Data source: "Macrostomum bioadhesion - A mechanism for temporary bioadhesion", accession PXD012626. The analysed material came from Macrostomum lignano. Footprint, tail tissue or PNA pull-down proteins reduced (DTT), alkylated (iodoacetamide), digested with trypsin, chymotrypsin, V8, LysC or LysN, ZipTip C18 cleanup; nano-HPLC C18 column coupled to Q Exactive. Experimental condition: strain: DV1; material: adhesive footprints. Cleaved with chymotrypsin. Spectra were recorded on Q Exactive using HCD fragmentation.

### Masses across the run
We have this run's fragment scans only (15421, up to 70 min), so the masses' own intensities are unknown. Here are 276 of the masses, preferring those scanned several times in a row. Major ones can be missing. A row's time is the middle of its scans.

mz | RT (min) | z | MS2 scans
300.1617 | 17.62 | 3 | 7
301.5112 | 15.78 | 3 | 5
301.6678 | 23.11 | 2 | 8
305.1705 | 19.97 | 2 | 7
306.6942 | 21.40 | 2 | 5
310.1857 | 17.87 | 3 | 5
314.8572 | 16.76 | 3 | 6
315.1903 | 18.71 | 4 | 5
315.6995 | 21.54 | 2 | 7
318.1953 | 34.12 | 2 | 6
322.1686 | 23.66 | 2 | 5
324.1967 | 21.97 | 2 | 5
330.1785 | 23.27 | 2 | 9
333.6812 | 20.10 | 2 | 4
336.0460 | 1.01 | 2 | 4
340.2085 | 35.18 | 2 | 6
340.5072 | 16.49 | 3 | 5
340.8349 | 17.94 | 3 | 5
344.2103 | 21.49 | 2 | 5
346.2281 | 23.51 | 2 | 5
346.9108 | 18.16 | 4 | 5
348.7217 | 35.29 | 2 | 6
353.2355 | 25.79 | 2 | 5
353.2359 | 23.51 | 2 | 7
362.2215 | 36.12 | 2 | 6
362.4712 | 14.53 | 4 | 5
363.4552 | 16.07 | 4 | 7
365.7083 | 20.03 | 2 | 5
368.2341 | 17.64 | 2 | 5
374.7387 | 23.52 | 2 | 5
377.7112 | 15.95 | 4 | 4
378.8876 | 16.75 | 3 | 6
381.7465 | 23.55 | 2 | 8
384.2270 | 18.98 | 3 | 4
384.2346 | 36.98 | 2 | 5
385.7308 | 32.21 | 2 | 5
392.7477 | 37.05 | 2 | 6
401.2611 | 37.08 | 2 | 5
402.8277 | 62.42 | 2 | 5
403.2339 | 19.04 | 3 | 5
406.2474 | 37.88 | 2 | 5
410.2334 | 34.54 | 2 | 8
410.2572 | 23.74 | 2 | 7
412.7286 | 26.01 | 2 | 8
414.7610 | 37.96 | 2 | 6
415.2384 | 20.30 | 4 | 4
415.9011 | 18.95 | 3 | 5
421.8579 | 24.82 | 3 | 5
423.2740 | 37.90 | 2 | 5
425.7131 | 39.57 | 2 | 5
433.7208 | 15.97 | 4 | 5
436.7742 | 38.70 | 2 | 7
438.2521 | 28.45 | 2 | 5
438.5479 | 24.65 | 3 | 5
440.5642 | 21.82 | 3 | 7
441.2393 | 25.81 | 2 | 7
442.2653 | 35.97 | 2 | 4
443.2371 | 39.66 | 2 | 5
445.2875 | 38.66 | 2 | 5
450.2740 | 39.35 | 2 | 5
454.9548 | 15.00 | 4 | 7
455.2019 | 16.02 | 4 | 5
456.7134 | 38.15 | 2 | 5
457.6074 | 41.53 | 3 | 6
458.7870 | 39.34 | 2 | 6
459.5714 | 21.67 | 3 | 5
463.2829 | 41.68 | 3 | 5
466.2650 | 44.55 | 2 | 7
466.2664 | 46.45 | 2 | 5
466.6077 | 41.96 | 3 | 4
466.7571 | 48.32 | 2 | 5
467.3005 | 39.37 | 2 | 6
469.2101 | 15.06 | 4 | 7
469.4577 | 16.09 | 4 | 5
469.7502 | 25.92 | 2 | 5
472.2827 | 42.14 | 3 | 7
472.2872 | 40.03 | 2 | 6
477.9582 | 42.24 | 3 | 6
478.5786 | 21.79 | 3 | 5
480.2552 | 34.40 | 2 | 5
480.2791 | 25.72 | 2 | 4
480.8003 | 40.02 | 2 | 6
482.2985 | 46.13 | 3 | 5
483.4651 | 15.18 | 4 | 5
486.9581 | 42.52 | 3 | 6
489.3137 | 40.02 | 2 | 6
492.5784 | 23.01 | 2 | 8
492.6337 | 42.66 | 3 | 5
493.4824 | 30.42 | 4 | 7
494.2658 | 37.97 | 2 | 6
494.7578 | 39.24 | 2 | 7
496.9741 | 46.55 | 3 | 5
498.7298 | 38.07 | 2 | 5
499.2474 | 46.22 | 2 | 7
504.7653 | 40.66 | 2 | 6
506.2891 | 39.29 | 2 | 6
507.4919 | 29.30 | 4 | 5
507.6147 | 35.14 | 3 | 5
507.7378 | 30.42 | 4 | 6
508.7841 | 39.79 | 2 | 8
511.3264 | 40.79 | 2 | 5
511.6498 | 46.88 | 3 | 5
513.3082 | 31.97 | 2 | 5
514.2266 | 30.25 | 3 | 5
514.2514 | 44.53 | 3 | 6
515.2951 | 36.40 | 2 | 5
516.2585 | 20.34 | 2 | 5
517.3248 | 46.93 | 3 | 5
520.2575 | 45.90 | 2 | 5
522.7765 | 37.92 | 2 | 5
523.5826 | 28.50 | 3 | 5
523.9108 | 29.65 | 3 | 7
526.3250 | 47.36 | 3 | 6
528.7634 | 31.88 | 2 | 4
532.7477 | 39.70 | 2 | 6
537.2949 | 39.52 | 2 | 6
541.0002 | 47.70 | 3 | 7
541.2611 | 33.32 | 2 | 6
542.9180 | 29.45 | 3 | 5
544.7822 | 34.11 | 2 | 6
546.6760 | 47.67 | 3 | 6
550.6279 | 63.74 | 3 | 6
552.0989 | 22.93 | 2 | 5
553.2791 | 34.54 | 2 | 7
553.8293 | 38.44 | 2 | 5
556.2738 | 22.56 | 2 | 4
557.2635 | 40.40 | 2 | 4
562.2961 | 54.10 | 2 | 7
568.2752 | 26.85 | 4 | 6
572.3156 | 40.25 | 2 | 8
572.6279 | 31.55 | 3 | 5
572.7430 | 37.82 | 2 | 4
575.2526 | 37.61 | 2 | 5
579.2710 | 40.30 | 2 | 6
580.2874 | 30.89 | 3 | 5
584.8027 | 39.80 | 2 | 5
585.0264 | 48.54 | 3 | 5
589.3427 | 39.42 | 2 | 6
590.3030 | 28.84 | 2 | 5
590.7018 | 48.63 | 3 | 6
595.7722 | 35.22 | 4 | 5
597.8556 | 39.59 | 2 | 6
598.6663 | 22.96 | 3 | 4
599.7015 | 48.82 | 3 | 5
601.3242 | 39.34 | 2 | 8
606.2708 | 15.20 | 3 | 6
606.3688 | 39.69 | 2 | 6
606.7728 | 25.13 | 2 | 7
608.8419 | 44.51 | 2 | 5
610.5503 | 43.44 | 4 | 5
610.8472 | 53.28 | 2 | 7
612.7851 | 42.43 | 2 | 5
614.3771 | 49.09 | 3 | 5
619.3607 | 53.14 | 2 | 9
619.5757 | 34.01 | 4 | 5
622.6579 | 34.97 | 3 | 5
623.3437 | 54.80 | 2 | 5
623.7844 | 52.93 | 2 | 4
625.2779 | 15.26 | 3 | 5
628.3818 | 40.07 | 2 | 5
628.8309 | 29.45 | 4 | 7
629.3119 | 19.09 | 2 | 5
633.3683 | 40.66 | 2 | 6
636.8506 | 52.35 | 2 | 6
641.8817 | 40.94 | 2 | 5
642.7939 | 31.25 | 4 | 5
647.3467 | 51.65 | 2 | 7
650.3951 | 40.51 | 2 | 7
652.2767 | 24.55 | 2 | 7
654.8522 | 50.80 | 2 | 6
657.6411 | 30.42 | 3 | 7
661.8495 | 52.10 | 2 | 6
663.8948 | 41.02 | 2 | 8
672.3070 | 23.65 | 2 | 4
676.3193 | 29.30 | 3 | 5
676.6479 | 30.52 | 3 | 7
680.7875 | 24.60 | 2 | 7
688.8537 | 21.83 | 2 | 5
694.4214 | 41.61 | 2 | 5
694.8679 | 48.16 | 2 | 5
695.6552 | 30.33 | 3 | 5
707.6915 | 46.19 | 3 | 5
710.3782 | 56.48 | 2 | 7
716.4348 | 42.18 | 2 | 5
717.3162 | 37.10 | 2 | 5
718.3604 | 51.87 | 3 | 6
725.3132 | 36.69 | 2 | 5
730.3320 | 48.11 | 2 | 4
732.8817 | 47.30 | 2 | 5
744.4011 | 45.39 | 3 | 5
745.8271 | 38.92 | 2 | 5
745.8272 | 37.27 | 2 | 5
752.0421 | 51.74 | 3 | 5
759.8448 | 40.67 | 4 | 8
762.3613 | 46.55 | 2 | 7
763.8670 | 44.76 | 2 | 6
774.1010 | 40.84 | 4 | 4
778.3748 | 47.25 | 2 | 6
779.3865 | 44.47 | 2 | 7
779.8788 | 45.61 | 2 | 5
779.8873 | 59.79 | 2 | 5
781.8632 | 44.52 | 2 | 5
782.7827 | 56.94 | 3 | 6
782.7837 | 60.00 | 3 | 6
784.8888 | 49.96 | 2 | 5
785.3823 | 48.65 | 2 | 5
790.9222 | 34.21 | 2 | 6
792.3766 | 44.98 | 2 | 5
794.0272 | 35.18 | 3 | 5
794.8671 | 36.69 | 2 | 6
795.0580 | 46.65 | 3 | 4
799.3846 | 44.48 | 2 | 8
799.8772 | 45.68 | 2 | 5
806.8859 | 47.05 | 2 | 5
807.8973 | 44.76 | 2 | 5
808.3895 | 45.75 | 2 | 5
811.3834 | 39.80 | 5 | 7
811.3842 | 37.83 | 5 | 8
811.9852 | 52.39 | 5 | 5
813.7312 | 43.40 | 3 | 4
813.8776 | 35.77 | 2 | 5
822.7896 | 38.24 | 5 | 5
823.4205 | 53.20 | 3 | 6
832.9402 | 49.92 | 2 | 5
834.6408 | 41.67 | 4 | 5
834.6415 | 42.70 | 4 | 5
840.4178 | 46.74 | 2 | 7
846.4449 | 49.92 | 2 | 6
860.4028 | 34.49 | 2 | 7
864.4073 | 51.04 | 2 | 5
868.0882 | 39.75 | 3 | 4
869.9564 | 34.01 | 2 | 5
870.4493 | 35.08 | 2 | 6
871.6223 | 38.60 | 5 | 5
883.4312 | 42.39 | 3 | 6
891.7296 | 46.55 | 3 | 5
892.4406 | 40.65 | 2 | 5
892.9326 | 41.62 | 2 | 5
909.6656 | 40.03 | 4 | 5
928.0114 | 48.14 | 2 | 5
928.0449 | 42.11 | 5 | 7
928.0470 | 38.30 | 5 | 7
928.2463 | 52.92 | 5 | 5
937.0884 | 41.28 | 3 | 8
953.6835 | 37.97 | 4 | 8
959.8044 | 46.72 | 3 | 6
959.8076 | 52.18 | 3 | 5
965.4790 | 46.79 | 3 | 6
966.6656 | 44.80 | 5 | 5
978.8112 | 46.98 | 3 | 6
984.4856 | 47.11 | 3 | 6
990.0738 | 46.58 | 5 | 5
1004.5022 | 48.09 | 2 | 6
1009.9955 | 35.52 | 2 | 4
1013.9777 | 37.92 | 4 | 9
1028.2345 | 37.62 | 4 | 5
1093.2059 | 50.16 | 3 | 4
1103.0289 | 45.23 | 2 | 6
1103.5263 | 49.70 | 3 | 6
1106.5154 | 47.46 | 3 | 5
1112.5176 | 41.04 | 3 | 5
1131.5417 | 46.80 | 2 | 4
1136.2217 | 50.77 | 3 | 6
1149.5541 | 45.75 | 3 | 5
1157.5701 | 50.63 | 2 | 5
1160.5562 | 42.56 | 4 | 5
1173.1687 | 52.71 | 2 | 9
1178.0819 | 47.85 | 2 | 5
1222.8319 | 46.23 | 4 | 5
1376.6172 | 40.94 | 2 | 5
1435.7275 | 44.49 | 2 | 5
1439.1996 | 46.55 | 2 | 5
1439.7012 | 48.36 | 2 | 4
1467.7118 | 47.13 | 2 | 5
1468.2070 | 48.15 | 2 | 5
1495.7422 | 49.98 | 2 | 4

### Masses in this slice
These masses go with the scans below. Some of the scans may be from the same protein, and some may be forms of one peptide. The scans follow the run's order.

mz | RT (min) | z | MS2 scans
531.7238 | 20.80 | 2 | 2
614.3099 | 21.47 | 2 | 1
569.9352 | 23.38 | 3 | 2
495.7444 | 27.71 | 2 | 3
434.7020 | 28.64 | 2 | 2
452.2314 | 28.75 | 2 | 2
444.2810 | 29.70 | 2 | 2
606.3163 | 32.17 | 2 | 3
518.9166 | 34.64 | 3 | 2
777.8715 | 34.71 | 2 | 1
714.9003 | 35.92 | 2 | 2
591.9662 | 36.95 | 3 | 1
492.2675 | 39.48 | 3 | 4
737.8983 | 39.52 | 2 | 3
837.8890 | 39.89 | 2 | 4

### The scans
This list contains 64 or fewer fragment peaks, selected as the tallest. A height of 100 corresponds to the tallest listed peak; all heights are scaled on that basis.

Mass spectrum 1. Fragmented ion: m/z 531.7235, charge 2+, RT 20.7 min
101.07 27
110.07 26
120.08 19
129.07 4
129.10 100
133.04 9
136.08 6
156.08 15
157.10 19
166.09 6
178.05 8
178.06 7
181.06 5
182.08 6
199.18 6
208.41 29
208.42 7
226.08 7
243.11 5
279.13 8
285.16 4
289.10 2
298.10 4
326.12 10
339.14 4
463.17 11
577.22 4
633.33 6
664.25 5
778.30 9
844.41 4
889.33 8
Assignments:
mz,ion
166.09,y(1)
326.12,y(2)
463.17,y(3)
577.22,y(4)
664.25,y(5)
778.30,y(6)
157.10,b(2)
285.16,b(3)
889.33,y(7)-NH3
129.10,a(2)
243.11,internal-QN
298.10,internal-HC(+57.02)
339.14,internal-SNH
101.07,imm. Q
110.07,imm. H
120.08,imm. F
133.04,imm. C(cam)
Shortlist: {"GVQNSNHC(+57.02)F": "confident"}

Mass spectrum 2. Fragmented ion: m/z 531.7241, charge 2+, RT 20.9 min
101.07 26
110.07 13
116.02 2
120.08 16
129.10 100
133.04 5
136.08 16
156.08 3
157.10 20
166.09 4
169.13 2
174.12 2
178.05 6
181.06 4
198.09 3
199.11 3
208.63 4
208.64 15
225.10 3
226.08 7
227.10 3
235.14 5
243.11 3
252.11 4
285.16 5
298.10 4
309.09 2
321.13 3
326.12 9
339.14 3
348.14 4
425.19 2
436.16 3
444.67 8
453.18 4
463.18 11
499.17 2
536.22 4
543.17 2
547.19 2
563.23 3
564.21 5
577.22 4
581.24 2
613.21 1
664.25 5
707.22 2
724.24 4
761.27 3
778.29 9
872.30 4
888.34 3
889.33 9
Same precursor as scan 1 and at about the same time. Recurring here: that scan's b(2), b(3), y(1), y(2), y(3), y(4), y(5) and y(6).
Assignments:
mz,ion
166.09,y(1)
326.12,y(2)
463.18,y(3)
577.22,y(4)
664.25,y(5)
778.29,y(6)
157.10,b(2)
285.16,b(3)
761.27,y(6)-NH3
888.34,y(7)-H2O
889.33,y(7)-NH3
444.67,y(7)-H2O(2+)
129.10,a(2)
243.11,internal-QN
252.11,internal-NH
298.10,internal-HC(+57.02)
321.13,internal-SNH-H2O
339.14,internal-SNH
453.18,internal-NSNH
499.17,internal-SNHC(+57.02)
101.07,imm. Q
110.07,imm. H
120.08,imm. F
133.04,imm. C(cam)
Shortlist: {"GVQNSNHC(+57.02)F": "confident"}

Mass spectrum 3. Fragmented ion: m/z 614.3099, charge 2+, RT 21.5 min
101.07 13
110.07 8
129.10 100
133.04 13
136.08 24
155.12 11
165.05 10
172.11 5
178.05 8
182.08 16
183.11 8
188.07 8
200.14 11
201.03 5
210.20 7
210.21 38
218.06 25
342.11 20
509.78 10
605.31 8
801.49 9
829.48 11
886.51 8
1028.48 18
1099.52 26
Assignments:
mz,ion
182.08,y(1)
342.11,y(2)
1028.48,y(9)
1099.52,y(10)
200.14,b(2)
829.48,b(8)
886.51,b(9)
183.11,b(2)-NH3
801.49,a(8)
605.31,precursor-H2O(2+)
133.04,imm. C(cam)
136.08,imm. Y
Shortlist: {"KATSRTAIGC(+57.02)Y": "confident"}

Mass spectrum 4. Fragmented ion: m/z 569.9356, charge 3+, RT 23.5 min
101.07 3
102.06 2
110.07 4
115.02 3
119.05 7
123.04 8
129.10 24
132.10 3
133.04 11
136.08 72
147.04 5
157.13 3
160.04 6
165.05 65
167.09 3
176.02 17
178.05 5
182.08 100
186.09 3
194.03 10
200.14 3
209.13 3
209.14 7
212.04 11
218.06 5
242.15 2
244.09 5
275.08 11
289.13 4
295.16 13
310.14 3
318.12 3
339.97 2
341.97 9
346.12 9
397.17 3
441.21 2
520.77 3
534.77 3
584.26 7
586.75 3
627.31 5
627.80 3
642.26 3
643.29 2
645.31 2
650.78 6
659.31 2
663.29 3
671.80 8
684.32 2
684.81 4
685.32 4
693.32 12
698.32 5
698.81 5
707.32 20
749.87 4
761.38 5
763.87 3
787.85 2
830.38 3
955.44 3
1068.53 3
Assignments:
mz,ion
182.08,y(1)
295.16,y(2)
289.13,b(2)
584.26,b(5)
955.44,b(8)
1068.53,b(9)
534.77,b(9)(2+)
643.29,b(11)(2+)
671.80,b(12)(2+)
707.32,b(13)(2+)
763.87,b(14)(2+)
663.29,b(12)-NH3(2+)
698.32,b(13)-H2O(2+)
698.81,b(13)-NH3(2+)
186.09,internal-GGA
218.06,internal-C(+57.02)G
242.15,internal-QI
244.09,internal-DQ
275.08,internal-C(+57.02)GG
346.12,internal-C(+57.02)GGA
101.07,imm. Q
110.07,imm. H
133.04,imm. C(cam)
136.08,imm. Y
Shortlist: {"KC(+57.02)TGHKDQIC(+57.02)GGALY": "confident"}

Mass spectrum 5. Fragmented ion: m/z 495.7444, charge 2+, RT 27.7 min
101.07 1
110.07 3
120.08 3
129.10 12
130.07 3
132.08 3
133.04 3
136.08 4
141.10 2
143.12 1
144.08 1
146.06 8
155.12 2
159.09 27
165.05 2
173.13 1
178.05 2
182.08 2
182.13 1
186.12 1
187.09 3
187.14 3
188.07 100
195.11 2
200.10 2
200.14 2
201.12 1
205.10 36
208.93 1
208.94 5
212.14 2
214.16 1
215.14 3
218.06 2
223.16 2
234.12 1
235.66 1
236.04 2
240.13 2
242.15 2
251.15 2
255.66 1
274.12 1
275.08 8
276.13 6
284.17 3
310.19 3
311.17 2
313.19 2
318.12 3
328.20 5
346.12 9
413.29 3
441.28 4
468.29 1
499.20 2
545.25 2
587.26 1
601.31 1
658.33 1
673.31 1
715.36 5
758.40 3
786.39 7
Assignments:
mz,ion
205.10,y(1)
276.13,y(2)
200.14,b(2)
328.20,b(3)
441.28,b(4)
601.31,b(5)
658.33,b(6)
715.36,b(7)
786.39,b(8)
187.09,y(1)-H2O
182.13,b(2)-H2O
310.19,b(3)-H2O
311.17,b(3)-NH3
212.14,b(4)-H2O(2+)
413.29,a(4)
758.40,a(8)
275.08,internal-C(+57.02)GG
313.19,internal-AQI
346.12,internal-C(+57.02)GGA
101.07,imm. Q
133.04,imm. C(cam)
159.09,imm. W
Shortlist: {"KAQIC(+57.02)GGAW": "confident"}

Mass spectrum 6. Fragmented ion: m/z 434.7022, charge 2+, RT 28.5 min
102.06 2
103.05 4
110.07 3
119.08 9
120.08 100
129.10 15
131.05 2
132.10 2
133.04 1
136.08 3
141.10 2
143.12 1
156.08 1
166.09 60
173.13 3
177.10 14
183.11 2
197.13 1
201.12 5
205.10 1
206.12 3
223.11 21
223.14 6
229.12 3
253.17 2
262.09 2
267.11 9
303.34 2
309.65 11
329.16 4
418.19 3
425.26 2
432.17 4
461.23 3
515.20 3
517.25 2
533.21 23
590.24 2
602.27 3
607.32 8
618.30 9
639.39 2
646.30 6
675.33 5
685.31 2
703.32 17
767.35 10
Assignments:
mz,ion
166.09,y(1)
223.11,y(2)
607.32,y(5)
767.35,y(6)
262.09,b(2)
418.19,b(3)
533.21,b(4)
267.11,b(4)(2+)
646.30,b(5)
703.32,b(6)
205.10,y(2)-H2O
515.20,b(4)-H2O
685.31,b(6)-H2O
618.30,a(5)
675.33,a(6)
201.12,internal-DL-CO
229.12,internal-DL
432.17,internal-C(+57.02)RD
120.08,imm. F
133.04,imm. C(cam)
Shortlist: {"TC(+57.02)RDLGF": "confident"}

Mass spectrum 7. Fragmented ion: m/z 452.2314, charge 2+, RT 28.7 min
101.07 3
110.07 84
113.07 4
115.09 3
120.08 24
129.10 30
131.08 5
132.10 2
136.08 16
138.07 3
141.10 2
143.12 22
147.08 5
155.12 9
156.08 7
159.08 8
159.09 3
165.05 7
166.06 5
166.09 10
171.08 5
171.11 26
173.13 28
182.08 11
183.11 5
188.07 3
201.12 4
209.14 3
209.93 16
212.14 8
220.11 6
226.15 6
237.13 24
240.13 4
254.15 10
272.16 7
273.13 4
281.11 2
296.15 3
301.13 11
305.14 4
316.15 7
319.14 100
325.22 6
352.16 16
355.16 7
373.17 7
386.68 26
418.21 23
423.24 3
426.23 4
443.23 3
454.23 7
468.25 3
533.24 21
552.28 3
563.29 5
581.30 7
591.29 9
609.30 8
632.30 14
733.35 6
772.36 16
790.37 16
Assignments:
mz,ion
182.08,y(1)
319.14,y(2)
418.21,y(3)
533.24,y(4)
632.30,y(5)
733.35,y(6)
790.37,y(7)
171.11,b(2)
272.16,b(3)
301.13,y(2)-H2O
772.36,y(7)-H2O
386.68,y(7)-H2O(2+)
254.15,b(3)-H2O
468.25,b(5)-H2O
143.12,a(2)
443.23,precursor-H2O(2+)
131.08,internal-GT-CO
159.08,internal-GT
173.13,internal-TV-CO
183.11,internal-TV-H2O
201.12,internal-TV
209.14,internal-VH-CO
237.13,internal-VH
316.15,internal-TVD
352.16,internal-DVH
373.17,internal-GTVD
110.07,imm. H
136.08,imm. Y
Shortlist: {"LGTVDVHY": "confident"}

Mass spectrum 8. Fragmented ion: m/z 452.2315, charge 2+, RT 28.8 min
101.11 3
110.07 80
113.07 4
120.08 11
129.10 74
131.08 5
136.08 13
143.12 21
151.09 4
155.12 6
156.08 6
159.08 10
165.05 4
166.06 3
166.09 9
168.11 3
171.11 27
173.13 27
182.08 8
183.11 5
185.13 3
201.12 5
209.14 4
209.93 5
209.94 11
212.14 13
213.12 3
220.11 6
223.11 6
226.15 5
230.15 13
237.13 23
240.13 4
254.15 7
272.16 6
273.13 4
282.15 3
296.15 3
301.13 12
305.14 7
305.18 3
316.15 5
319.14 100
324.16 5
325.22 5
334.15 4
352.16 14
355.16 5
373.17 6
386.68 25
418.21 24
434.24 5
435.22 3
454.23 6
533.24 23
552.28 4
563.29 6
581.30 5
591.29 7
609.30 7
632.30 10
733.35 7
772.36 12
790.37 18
The same precursor as scan 7 and at about the same time. Shared peaks include that scan's b(3), y(1), y(2), y(3), y(4), y(5), y(6) and y(7).
Assignments:
mz,ion
182.08,y(1)
319.14,y(2)
418.21,y(3)
533.24,y(4)
632.30,y(5)
733.35,y(6)
790.37,y(7)
171.11,b(2)
272.16,b(3)
301.13,y(2)-H2O
772.36,y(7)-H2O
386.68,y(7)-H2O(2+)
254.15,b(3)-H2O
143.12,a(2)
131.08,internal-GT-CO
159.08,internal-GT
173.13,internal-TV-CO
183.11,internal-TV-H2O
201.12,internal-TV
209.14,internal-VH-CO
237.13,internal-VH
316.15,internal-TVD
352.16,internal-DVH
373.17,internal-GTVD
110.07,imm. H
136.08,imm. Y
Shortlist: {"LGTVDVHY": "confident"}

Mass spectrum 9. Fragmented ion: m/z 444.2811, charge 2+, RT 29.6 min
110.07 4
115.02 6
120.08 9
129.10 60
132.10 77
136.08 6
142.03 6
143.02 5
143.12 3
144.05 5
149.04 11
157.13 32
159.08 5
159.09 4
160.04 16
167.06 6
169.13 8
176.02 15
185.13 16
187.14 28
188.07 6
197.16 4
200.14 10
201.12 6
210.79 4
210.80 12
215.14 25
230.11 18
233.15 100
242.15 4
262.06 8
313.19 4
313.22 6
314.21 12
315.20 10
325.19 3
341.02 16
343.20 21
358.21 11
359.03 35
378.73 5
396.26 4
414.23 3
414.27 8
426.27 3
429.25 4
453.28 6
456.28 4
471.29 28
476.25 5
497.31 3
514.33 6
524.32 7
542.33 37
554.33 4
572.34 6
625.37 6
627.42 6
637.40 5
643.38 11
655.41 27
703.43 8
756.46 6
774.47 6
Assignments:
mz,ion
132.10,y(1)
233.15,y(2)
703.43,y(7)
774.47,y(8)
185.13,b(2)
313.22,b(3)
414.27,b(4)
471.29,b(5)
542.33,b(6)
655.41,b(7)
756.46,b(8)
378.73,b(8)(2+)
215.14,y(2)-H2O
456.28,y(5)-H2O
396.26,b(4)-H2O
453.28,b(5)-H2O
524.32,b(6)-H2O
637.40,b(7)-H2O
157.13,a(2)
514.33,a(6)
627.42,a(7)
159.08,internal-TG
200.14,internal-AK
230.11,internal-TGA
242.15,internal-GAI
343.20,internal-TGAI
358.21,internal-AKTG
Shortlist: {"LAKTGAITL": "confident"}

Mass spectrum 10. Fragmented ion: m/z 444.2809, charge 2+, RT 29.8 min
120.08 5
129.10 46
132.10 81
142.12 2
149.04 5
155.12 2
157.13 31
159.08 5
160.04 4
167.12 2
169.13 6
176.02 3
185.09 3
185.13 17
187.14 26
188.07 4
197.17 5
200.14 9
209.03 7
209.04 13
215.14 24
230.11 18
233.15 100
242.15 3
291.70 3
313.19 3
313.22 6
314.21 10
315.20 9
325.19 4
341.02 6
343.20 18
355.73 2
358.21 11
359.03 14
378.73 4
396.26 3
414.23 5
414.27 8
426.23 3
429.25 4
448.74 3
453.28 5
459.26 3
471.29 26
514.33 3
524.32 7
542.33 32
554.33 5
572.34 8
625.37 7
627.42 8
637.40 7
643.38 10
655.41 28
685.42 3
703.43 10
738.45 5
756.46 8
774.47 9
Same precursor as scan 9 and at about the same time. Shared peaks include scan 9's b(6), b(7), b(8), b(8)(2+), y(1), y(2), y(7) and y(8).
Assignments:
mz,ion
132.10,y(1)
233.15,y(2)
703.43,y(7)
774.47,y(8)
185.13,b(2)
313.22,b(3)
414.27,b(4)
471.29,b(5)
542.33,b(6)
655.41,b(7)
756.46,b(8)
378.73,b(8)(2+)
215.14,y(2)-H2O
685.42,y(7)-H2O
167.12,b(2)-H2O
396.26,b(4)-H2O
453.28,b(5)-H2O
524.32,b(6)-H2O
637.40,b(7)-H2O
738.45,b(8)-H2O
157.13,a(2)
514.33,a(6)
627.42,a(7)
159.08,internal-TG
200.14,internal-AK
230.11,internal-TGA
242.15,internal-GAI
343.20,internal-TGAI
358.21,internal-AKTG
Shortlist: {"LAKTGAITL": "confident"}

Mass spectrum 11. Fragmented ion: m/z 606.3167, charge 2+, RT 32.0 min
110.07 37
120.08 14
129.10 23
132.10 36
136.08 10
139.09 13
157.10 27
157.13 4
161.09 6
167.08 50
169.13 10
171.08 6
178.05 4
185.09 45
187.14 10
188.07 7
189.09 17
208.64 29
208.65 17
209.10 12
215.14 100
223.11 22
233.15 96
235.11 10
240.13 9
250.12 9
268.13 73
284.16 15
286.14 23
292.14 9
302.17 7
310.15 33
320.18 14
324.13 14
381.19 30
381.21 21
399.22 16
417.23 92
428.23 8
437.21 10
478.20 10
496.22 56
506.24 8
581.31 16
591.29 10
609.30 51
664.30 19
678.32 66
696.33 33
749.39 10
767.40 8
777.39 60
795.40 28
Assignments:
mz,ion
132.10,y(1)
233.15,y(2)
320.18,y(3)
417.23,y(4)
310.15,b(3)
381.19,b(4)
496.22,b(5)
609.30,b(6)
696.33,b(7)
795.40,b(8)
215.14,y(2)-H2O
302.17,y(3)-H2O
399.22,y(4)-H2O
292.14,b(3)-H2O
478.20,b(5)-H2O
591.29,b(6)-H2O
678.32,b(7)-H2O
777.39,b(8)-H2O
581.31,a(6)
767.40,a(8)
157.10,internal-PS-CO
161.09,internal-ST-CO
167.08,internal-PS-H2O
171.08,internal-ST-H2O
185.09,internal-PS
189.09,internal-ST
209.10,internal-HA
268.13,internal-PST-H2O
284.16,internal-SVP
286.14,internal-PST
324.13,internal-HAD
437.21,internal-HADI
110.07,imm. H
Shortlist: {"ATHADISVPSTL": "confident"}

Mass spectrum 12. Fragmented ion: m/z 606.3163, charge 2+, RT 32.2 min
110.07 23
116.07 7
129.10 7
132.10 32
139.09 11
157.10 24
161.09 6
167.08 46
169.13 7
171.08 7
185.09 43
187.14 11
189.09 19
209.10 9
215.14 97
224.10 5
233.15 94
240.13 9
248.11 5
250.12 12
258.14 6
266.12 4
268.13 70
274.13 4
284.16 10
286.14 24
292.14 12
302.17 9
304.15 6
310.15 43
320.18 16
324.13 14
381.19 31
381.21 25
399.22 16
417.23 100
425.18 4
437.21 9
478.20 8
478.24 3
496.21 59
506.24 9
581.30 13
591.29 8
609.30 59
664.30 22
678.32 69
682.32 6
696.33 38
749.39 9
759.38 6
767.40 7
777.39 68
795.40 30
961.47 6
Same precursor as scan 11 and at about the same time. Shared peaks include scan 11's b(5), b(6), b(7), b(8), y(1), y(2), y(3) and y(4).
Assignments:
mz,ion
132.10,y(1)
233.15,y(2)
320.18,y(3)
417.23,y(4)
310.15,b(3)
381.19,b(4)
496.21,b(5)
609.30,b(6)
696.33,b(7)
795.40,b(8)
215.14,y(2)-H2O
302.17,y(3)-H2O
399.22,y(4)-H2O
292.14,b(3)-H2O
478.20,b(5)-H2O
591.29,b(6)-H2O
678.32,b(7)-H2O
777.39,b(8)-H2O
961.47,b(10)-H2O
581.30,a(6)
767.40,a(8)
157.10,internal-PS-CO
161.09,internal-ST-CO
167.08,internal-PS-H2O
171.08,internal-ST-H2O
185.09,internal-PS
189.09,internal-ST
209.10,internal-HA
268.13,internal-PST-H2O
284.16,internal-SVP
286.14,internal-PST
324.13,internal-HAD
425.18,internal-THAD
437.21,internal-HADI
110.07,imm. H
Shortlist: {"ATHADISVPSTL": "confident"}

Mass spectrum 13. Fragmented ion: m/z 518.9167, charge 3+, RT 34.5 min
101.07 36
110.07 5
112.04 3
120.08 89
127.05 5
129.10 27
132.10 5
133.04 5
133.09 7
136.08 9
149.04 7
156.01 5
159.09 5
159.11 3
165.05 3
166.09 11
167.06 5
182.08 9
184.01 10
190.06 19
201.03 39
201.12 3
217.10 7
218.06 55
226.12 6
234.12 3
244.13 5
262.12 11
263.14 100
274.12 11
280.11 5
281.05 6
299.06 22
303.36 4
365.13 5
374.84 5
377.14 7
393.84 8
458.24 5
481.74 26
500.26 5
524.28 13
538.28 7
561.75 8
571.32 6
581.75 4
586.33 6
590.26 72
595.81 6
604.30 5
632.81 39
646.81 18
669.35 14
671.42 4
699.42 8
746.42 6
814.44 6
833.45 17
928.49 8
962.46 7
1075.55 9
Assignments:
mz,ion
166.09,y(1)
263.14,y(2)
746.42,y(6)
833.45,y(7)
595.81,y(10)(2+)
669.35,y(11)(2+)
218.06,b(2)
365.13,b(3)
590.26,b(10)(2+)
646.81,b(11)(2+)
581.75,b(10)-NH3(2+)
190.06,a(2)
234.12,internal-FN-CO
244.13,internal-DK
262.12,internal-FN
377.14,internal-FND
458.24,internal-SVRD
120.08,imm. F
133.04,imm. C(cam)
Shortlist: {"GC(+57.02)FNDKSVRDLPF": "confident"}

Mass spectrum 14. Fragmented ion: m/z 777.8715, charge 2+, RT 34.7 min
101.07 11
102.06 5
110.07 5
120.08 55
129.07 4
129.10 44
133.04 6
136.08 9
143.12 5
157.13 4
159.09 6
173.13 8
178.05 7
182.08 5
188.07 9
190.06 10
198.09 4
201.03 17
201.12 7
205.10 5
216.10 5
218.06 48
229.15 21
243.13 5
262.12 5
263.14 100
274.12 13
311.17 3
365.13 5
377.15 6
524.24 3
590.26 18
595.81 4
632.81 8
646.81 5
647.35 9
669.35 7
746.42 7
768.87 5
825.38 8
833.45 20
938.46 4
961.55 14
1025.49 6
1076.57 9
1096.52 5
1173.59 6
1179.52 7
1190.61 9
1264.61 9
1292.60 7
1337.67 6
Same neutral mass as scan 13, at another charge and at about the same time. Shared peaks include scan 13's b(3), b(10)(2+), b(11)(2+), y(2), y(6), y(7), y(10)(2+) and y(11)(2+).
Assignments:
mz,ion
263.14,y(2)
647.35,y(5)
746.42,y(6)
833.45,y(7)
961.55,y(8)
1076.57,y(9)
1190.61,y(10)
595.81,y(10)(2+)
1337.67,y(11)
669.35,y(11)(2+)
218.06,b(2)
365.13,b(3)
1179.52,b(10)
590.26,b(10)(2+)
1292.60,b(11)
646.81,b(11)(2+)
1173.59,y(10)-NH3
524.24,b(9)-NH3(2+)
190.06,a(2)
1264.61,a(11)
768.87,precursor-H2O(2+)
262.12,internal-FN
377.15,internal-FND
120.08,imm. F
133.04,imm. C(cam)
Shortlist: {"GC(+57.02)FNDKSVRDLPF": "confident"}

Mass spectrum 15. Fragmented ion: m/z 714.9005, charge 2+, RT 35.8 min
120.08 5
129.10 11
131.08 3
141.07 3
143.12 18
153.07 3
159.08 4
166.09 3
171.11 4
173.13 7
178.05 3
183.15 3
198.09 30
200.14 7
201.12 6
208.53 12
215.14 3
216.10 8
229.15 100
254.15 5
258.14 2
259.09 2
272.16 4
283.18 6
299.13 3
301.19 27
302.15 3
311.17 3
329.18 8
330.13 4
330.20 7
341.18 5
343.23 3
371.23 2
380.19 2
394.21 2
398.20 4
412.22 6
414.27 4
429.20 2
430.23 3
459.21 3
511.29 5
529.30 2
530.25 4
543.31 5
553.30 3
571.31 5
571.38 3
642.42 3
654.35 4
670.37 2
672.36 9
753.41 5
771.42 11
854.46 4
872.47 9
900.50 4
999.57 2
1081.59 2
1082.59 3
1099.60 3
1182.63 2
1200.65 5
Assignments:
mz,ion
229.15,y(2)
330.20,y(3)
571.38,y(5)
642.42,y(6)
900.50,y(8)
999.57,y(9)
159.08,b(2)
216.10,b(3)
329.18,b(4)
430.23,b(5)
529.30,b(6)
1099.60,b(11)
1200.65,b(12)
670.37,y(13)-H2O(2+)
141.07,b(2)-H2O
198.09,b(3)-H2O
311.17,b(4)-H2O
412.22,b(5)-H2O
511.29,b(6)-H2O
1081.59,b(11)-H2O
1182.63,b(12)-H2O
131.08,a(2)
301.19,a(4)
143.12,internal-GI-CO
171.11,internal-GI
173.13,internal-TV-CO
200.14,internal-AK
201.12,internal-TV
215.14,internal-IT
254.15,internal-GIT-H2O
258.14,internal-SGI
259.09,internal-EE
272.16,internal-GIT
330.13,internal-EEA
343.23,internal-KLT
371.23,internal-GITV
414.27,internal-AKLT
429.20,internal-VEEA
459.21,internal-TVEE
1082.59,b(11)-H2O isotope
Shortlist: {"ASGITVEEAKLTPL": "confident"}

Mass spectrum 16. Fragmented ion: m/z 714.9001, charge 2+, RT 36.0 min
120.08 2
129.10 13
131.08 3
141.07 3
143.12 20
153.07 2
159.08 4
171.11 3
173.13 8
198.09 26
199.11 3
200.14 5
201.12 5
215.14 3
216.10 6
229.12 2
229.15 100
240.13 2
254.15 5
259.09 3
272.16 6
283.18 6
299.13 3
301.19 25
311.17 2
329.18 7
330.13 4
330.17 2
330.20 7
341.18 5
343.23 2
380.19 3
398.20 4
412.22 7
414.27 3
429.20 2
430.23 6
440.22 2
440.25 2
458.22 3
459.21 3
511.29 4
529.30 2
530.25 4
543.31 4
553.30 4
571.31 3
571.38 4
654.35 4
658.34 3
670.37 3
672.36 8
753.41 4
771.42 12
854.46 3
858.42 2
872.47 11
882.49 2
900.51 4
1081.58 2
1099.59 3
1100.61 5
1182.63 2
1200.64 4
The same precursor as scan 15 and at about the same time. Recurring here: that scan's b(5), b(6), b(11), b(12), y(2), y(3), y(5) and y(8).
Assignments:
mz,ion
229.15,y(2)
330.20,y(3)
571.38,y(5)
900.51,y(8)
1100.61,y(10)
159.08,b(2)
216.10,b(3)
329.18,b(4)
430.23,b(5)
529.30,b(6)
658.34,b(7)
858.42,b(9)
1099.59,b(11)
1200.64,b(12)
882.49,y(8)-H2O
670.37,y(13)-H2O(2+)
141.07,b(2)-H2O
198.09,b(3)-H2O
311.17,b(4)-H2O
412.22,b(5)-H2O
511.29,b(6)-H2O
1081.58,b(11)-H2O
1182.63,b(12)-H2O
131.08,a(2)
301.19,a(4)
143.12,internal-GI-CO
171.11,internal-GI
173.13,internal-TV-CO
199.11,internal-TP
200.14,internal-AK
201.12,internal-TV
215.14,internal-IT
229.12,internal-VE
254.15,internal-GIT-H2O
259.09,internal-EE
272.16,internal-GIT
330.13,internal-EEA
330.17,internal-TVE
343.23,internal-KLT
414.27,internal-AKLT
429.20,internal-VEEA
458.22,internal-EEAK
459.21,internal-TVEE
Shortlist: {"ASGITVEEAKLTPL": "confident"}

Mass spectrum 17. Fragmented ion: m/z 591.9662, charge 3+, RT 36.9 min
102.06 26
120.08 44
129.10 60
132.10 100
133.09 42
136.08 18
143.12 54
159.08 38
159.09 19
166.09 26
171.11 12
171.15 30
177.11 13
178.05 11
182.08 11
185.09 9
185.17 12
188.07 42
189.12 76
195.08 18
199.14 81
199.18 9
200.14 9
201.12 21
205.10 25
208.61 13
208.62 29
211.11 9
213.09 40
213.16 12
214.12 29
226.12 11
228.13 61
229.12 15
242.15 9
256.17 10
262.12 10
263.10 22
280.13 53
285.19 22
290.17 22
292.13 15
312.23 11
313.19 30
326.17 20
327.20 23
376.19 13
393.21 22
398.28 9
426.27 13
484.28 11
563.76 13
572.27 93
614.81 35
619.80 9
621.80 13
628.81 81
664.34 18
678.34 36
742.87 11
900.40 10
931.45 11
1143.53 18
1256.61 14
Assignments:
mz,ion
132.10,y(1)
189.12,y(2)
290.17,y(3)
166.09,b(3)(2+)
931.45,b(8)
1143.53,b(10)
572.27,b(10)(2+)
1256.61,b(11)
628.81,b(11)(2+)
678.34,b(12)(2+)
742.87,b(13)(2+)
171.11,y(2)-H2O
226.12,b(2)-H2O
563.76,b(10)-NH3(2+)
619.80,b(11)-H2O(2+)
326.17,internal-DLP
102.06,imm. E
Shortlist: {"KDSTDRDLPDLVETGL": "confident"}

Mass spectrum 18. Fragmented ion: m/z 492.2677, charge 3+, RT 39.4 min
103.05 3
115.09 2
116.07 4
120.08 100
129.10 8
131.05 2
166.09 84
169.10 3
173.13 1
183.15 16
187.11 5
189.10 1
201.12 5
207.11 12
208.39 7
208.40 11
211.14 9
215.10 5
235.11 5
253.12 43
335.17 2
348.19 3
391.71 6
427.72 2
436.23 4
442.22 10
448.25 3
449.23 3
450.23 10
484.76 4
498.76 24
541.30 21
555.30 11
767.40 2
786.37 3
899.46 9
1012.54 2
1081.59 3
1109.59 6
Assignments:
mz,ion
166.09,y(1)
253.12,y(2)
215.10,b(2)
786.37,b(7)
899.46,b(8)
450.23,b(8)(2+)
498.76,b(9)(2+)
1109.59,b(10)
555.30,b(10)(2+)
235.11,y(2)-H2O
348.19,y(3)-H2O
187.11,a(2)
1081.59,a(10)
173.13,internal-LS-CO
183.15,internal-LP-CO
201.12,internal-LS
211.14,internal-LP
120.08,imm. F
Shortlist: {"VDKGDRDLPILSF": "confident"}

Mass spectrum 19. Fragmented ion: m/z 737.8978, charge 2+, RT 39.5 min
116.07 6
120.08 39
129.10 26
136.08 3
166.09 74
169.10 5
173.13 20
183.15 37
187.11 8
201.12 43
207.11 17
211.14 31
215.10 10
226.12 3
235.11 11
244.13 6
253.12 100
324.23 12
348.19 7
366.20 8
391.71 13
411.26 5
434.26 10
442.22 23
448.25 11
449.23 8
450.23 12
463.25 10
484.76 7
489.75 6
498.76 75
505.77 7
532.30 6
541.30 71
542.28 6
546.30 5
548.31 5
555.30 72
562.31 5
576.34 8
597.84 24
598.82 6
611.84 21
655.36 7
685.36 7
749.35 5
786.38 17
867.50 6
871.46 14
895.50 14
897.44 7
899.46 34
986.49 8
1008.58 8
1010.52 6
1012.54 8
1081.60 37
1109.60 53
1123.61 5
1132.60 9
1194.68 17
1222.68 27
The same neutral mass as scan 18, in a different charge state and at about the same time. Shared peaks include that scan's b(7), b(8), b(8)(2+), b(9)(2+), b(10), b(10)(2+), y(1) and y(2).
Assignments:
mz,ion
166.09,y(1)
253.12,y(2)
366.20,y(3)
576.34,y(5)
1132.60,y(10)
215.10,b(2)
786.38,b(7)
899.46,b(8)
450.23,b(8)(2+)
498.76,b(9)(2+)
1109.60,b(10)
555.30,b(10)(2+)
1222.68,b(11)
611.84,b(11)(2+)
655.36,b(12)(2+)
235.11,y(2)-H2O
348.19,y(3)-H2O
489.75,b(9)-H2O(2+)
546.30,b(10)-H2O(2+)
187.11,a(2)
871.46,a(8)
1081.60,a(10)
1194.68,a(11)
173.13,internal-LS-CO
183.15,internal-LP-CO
201.12,internal-LS
211.14,internal-LP
244.13,internal-DK
324.23,internal-LPI
411.26,internal-PILS
120.08,imm. F
Shortlist: {"VDKGDRDLPILSF": "confident"}

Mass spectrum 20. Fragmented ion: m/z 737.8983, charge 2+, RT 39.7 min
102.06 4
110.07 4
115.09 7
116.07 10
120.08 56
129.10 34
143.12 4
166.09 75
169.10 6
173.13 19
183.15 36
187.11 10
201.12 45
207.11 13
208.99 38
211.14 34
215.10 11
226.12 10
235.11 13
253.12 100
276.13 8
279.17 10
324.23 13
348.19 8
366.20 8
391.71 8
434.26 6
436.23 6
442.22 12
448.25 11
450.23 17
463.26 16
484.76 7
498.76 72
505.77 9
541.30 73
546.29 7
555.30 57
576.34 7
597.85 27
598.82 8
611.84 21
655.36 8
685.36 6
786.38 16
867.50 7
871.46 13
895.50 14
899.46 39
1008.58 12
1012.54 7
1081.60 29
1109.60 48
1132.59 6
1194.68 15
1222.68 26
Same neutral mass as scan 18, in a different charge state and at about the same time. Shared peaks include scan 18's b(7), b(8), b(8)(2+), b(9)(2+), b(10), b(10)(2+), y(1) and y(2).
Assignments:
mz,ion
166.09,y(1)
253.12,y(2)
366.20,y(3)
576.34,y(5)
1132.59,y(10)
215.10,b(2)
786.38,b(7)
899.46,b(8)
450.23,b(8)(2+)
498.76,b(9)(2+)
1109.60,b(10)
555.30,b(10)(2+)
1222.68,b(11)
611.84,b(11)(2+)
655.36,b(12)(2+)
235.11,y(2)-H2O
348.19,y(3)-H2O
546.29,b(10)-H2O(2+)
187.11,a(2)
871.46,a(8)
1081.60,a(10)
1194.68,a(11)
173.13,internal-LS-CO
183.15,internal-LP-CO
201.12,internal-LS
211.14,internal-LP
324.23,internal-LPI
120.08,imm. F
Shortlist: {"VDKGDRDLPILSF": "confident"}

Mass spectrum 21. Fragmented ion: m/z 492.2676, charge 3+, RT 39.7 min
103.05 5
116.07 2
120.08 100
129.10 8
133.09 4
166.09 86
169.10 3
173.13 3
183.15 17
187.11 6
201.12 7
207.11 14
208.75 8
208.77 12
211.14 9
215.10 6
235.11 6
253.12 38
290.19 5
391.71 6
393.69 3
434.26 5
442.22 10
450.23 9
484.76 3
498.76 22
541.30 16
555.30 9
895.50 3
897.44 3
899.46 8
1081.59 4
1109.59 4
The same neutral mass as scan 19, in a different charge state and at about the same time. The peaks in common include scan 19's b(2), b(8), b(8)(2+), b(9)(2+), b(10), b(10)(2+), y(1) and y(2).
Assignments:
mz,ion
166.09,y(1)
253.12,y(2)
215.10,b(2)
393.69,b(7)(2+)
899.46,b(8)
450.23,b(8)(2+)
498.76,b(9)(2+)
1109.59,b(10)
555.30,b(10)(2+)
235.11,y(2)-H2O
187.11,a(2)
1081.59,a(10)
173.13,internal-LS-CO
183.15,internal-LP-CO
201.12,internal-LS
211.14,internal-LP
120.08,imm. F
Shortlist: {"VDKGDRDLPILSF": "confident"}

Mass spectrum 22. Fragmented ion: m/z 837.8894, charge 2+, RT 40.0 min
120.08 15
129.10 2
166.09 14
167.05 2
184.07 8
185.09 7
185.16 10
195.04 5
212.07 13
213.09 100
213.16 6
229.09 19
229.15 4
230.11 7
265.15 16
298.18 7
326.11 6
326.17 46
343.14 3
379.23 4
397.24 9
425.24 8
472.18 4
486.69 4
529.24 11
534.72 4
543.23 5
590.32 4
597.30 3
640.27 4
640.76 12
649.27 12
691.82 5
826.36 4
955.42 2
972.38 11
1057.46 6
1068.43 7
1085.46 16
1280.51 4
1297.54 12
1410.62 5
Assignments:
mz,ion
166.09,y(1)
265.15,y(2)
590.32,y(5)
229.09,b(2)
343.14,b(3)
472.18,b(4)
972.38,b(8)
486.69,b(8)(2+)
1085.46,b(9)
543.23,b(9)(2+)
1297.54,b(11)
649.27,b(11)(2+)
1410.62,b(12)
212.07,b(2)-NH3
326.11,b(3)-NH3
1068.43,b(9)-NH3
534.72,b(9)-NH3(2+)
1280.51,b(11)-NH3
640.27,b(11)-H2O(2+)
640.76,b(11)-NH3(2+)
1057.46,a(9)
185.09,internal-PD-CO
185.16,internal-LV-CO
213.09,internal-PD
213.16,internal-LV
326.17,internal-DLP
425.24,internal-PDLV
120.08,imm. F
Shortlist: {"NNNENDRDLPDLVF": "confident"}

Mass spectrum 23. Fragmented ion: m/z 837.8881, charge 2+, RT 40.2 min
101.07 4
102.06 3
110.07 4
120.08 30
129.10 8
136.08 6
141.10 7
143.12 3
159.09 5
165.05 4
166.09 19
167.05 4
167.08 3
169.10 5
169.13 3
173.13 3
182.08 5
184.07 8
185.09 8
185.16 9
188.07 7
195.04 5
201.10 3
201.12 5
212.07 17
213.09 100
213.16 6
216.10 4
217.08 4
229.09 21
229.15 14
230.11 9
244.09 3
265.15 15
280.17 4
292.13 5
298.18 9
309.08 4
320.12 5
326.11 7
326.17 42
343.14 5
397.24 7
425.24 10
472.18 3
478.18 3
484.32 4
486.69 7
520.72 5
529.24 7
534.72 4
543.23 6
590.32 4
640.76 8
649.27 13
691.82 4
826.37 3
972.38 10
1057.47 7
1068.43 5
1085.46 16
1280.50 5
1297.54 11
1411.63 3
Same precursor as scan 22 and at about the same time. Recurring here: scan 22's b(8)(2+), b(9), b(9)(2+), b(11), b(11)(2+), y(1), y(2) and y(5).
Assignments:
mz,ion
166.09,y(1)
265.15,y(2)
590.32,y(5)
229.09,b(2)
343.14,b(3)
472.18,b(4)
972.38,b(8)
486.69,b(8)(2+)
1085.46,b(9)
543.23,b(9)(2+)
1297.54,b(11)
649.27,b(11)(2+)
212.07,b(2)-NH3
326.11,b(3)-NH3
478.18,b(8)-NH3(2+)
1068.43,b(9)-NH3
534.72,b(9)-NH3(2+)
1280.50,b(11)-NH3
640.76,b(11)-NH3(2+)
201.10,a(2)
1057.47,a(9)
326.17,internal-DLP
425.24,internal-PDLV
102.06,imm. E
120.08,imm. F
Shortlist: {"NNNENDRDLPDLVF": "confident"}

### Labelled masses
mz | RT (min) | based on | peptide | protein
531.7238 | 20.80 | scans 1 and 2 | GVQNSNHC(+57.02)F | WSC domain-containing protein (A0A267G580)
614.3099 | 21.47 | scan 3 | KATSRTAIGC(+57.02)Y | WSC domain-containing protein (A0A267G580)
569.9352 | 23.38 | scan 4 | KC(+57.02)TGHKDQIC(+57.02)GGALY | WSC domain-containing protein (A0A267G580)
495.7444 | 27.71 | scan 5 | KAQIC(+57.02)GGAW | WSC domain-containing protein (A0A267G580)
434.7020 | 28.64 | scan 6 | TC(+57.02)RDLGF | WSC domain-containing protein (A0A267G580)
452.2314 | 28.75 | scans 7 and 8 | LGTVDVHY | WSC domain-containing protein (A0A267G580)
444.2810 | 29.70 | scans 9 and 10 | LAKTGAITL | WSC domain-containing protein (A0A267G580)
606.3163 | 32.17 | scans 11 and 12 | ATHADISVPSTL | WSC domain-containing protein (A0A267G580)
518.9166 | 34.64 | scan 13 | GC(+57.02)FNDKSVRDLPF | WSC domain-containing protein (A0A267G580)
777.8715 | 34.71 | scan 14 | GC(+57.02)FNDKSVRDLPF | WSC domain-containing protein (A0A267G580)
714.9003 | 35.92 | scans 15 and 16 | ASGITVEEAKLTPL | WSC domain-containing protein (A0A267G580)
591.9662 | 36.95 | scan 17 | KDSTDRDLPDLVETGL | WSC domain-containing protein (A0A267G580)
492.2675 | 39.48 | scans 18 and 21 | VDKGDRDLPILSF | WSC domain-containing protein (A0A267G580)
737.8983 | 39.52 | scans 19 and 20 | VDKGDRDLPILSF | WSC domain-containing protein (A0A267G580)
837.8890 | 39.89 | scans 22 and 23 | NNNENDRDLPDLVF | WSC domain-containing protein (A0A267G580)

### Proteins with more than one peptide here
- Scans 1, 2, 3, 4, 5, 6, 7, 8, 9, 10, 11, 12, 13, 14, 15, 16, 17, 18, 19, 20, 21, 22 and 23: 13 peptides of WSC domain-containing protein (BOX15_Mlig032065g1, A0A267G580). These scans cover residues 467-474, 533-546, 550-562, 575-581, 631-642, 707-721, 738-759, 775-783, 920-933, 1079-1087 and 1097-1123 of its 1483 residues.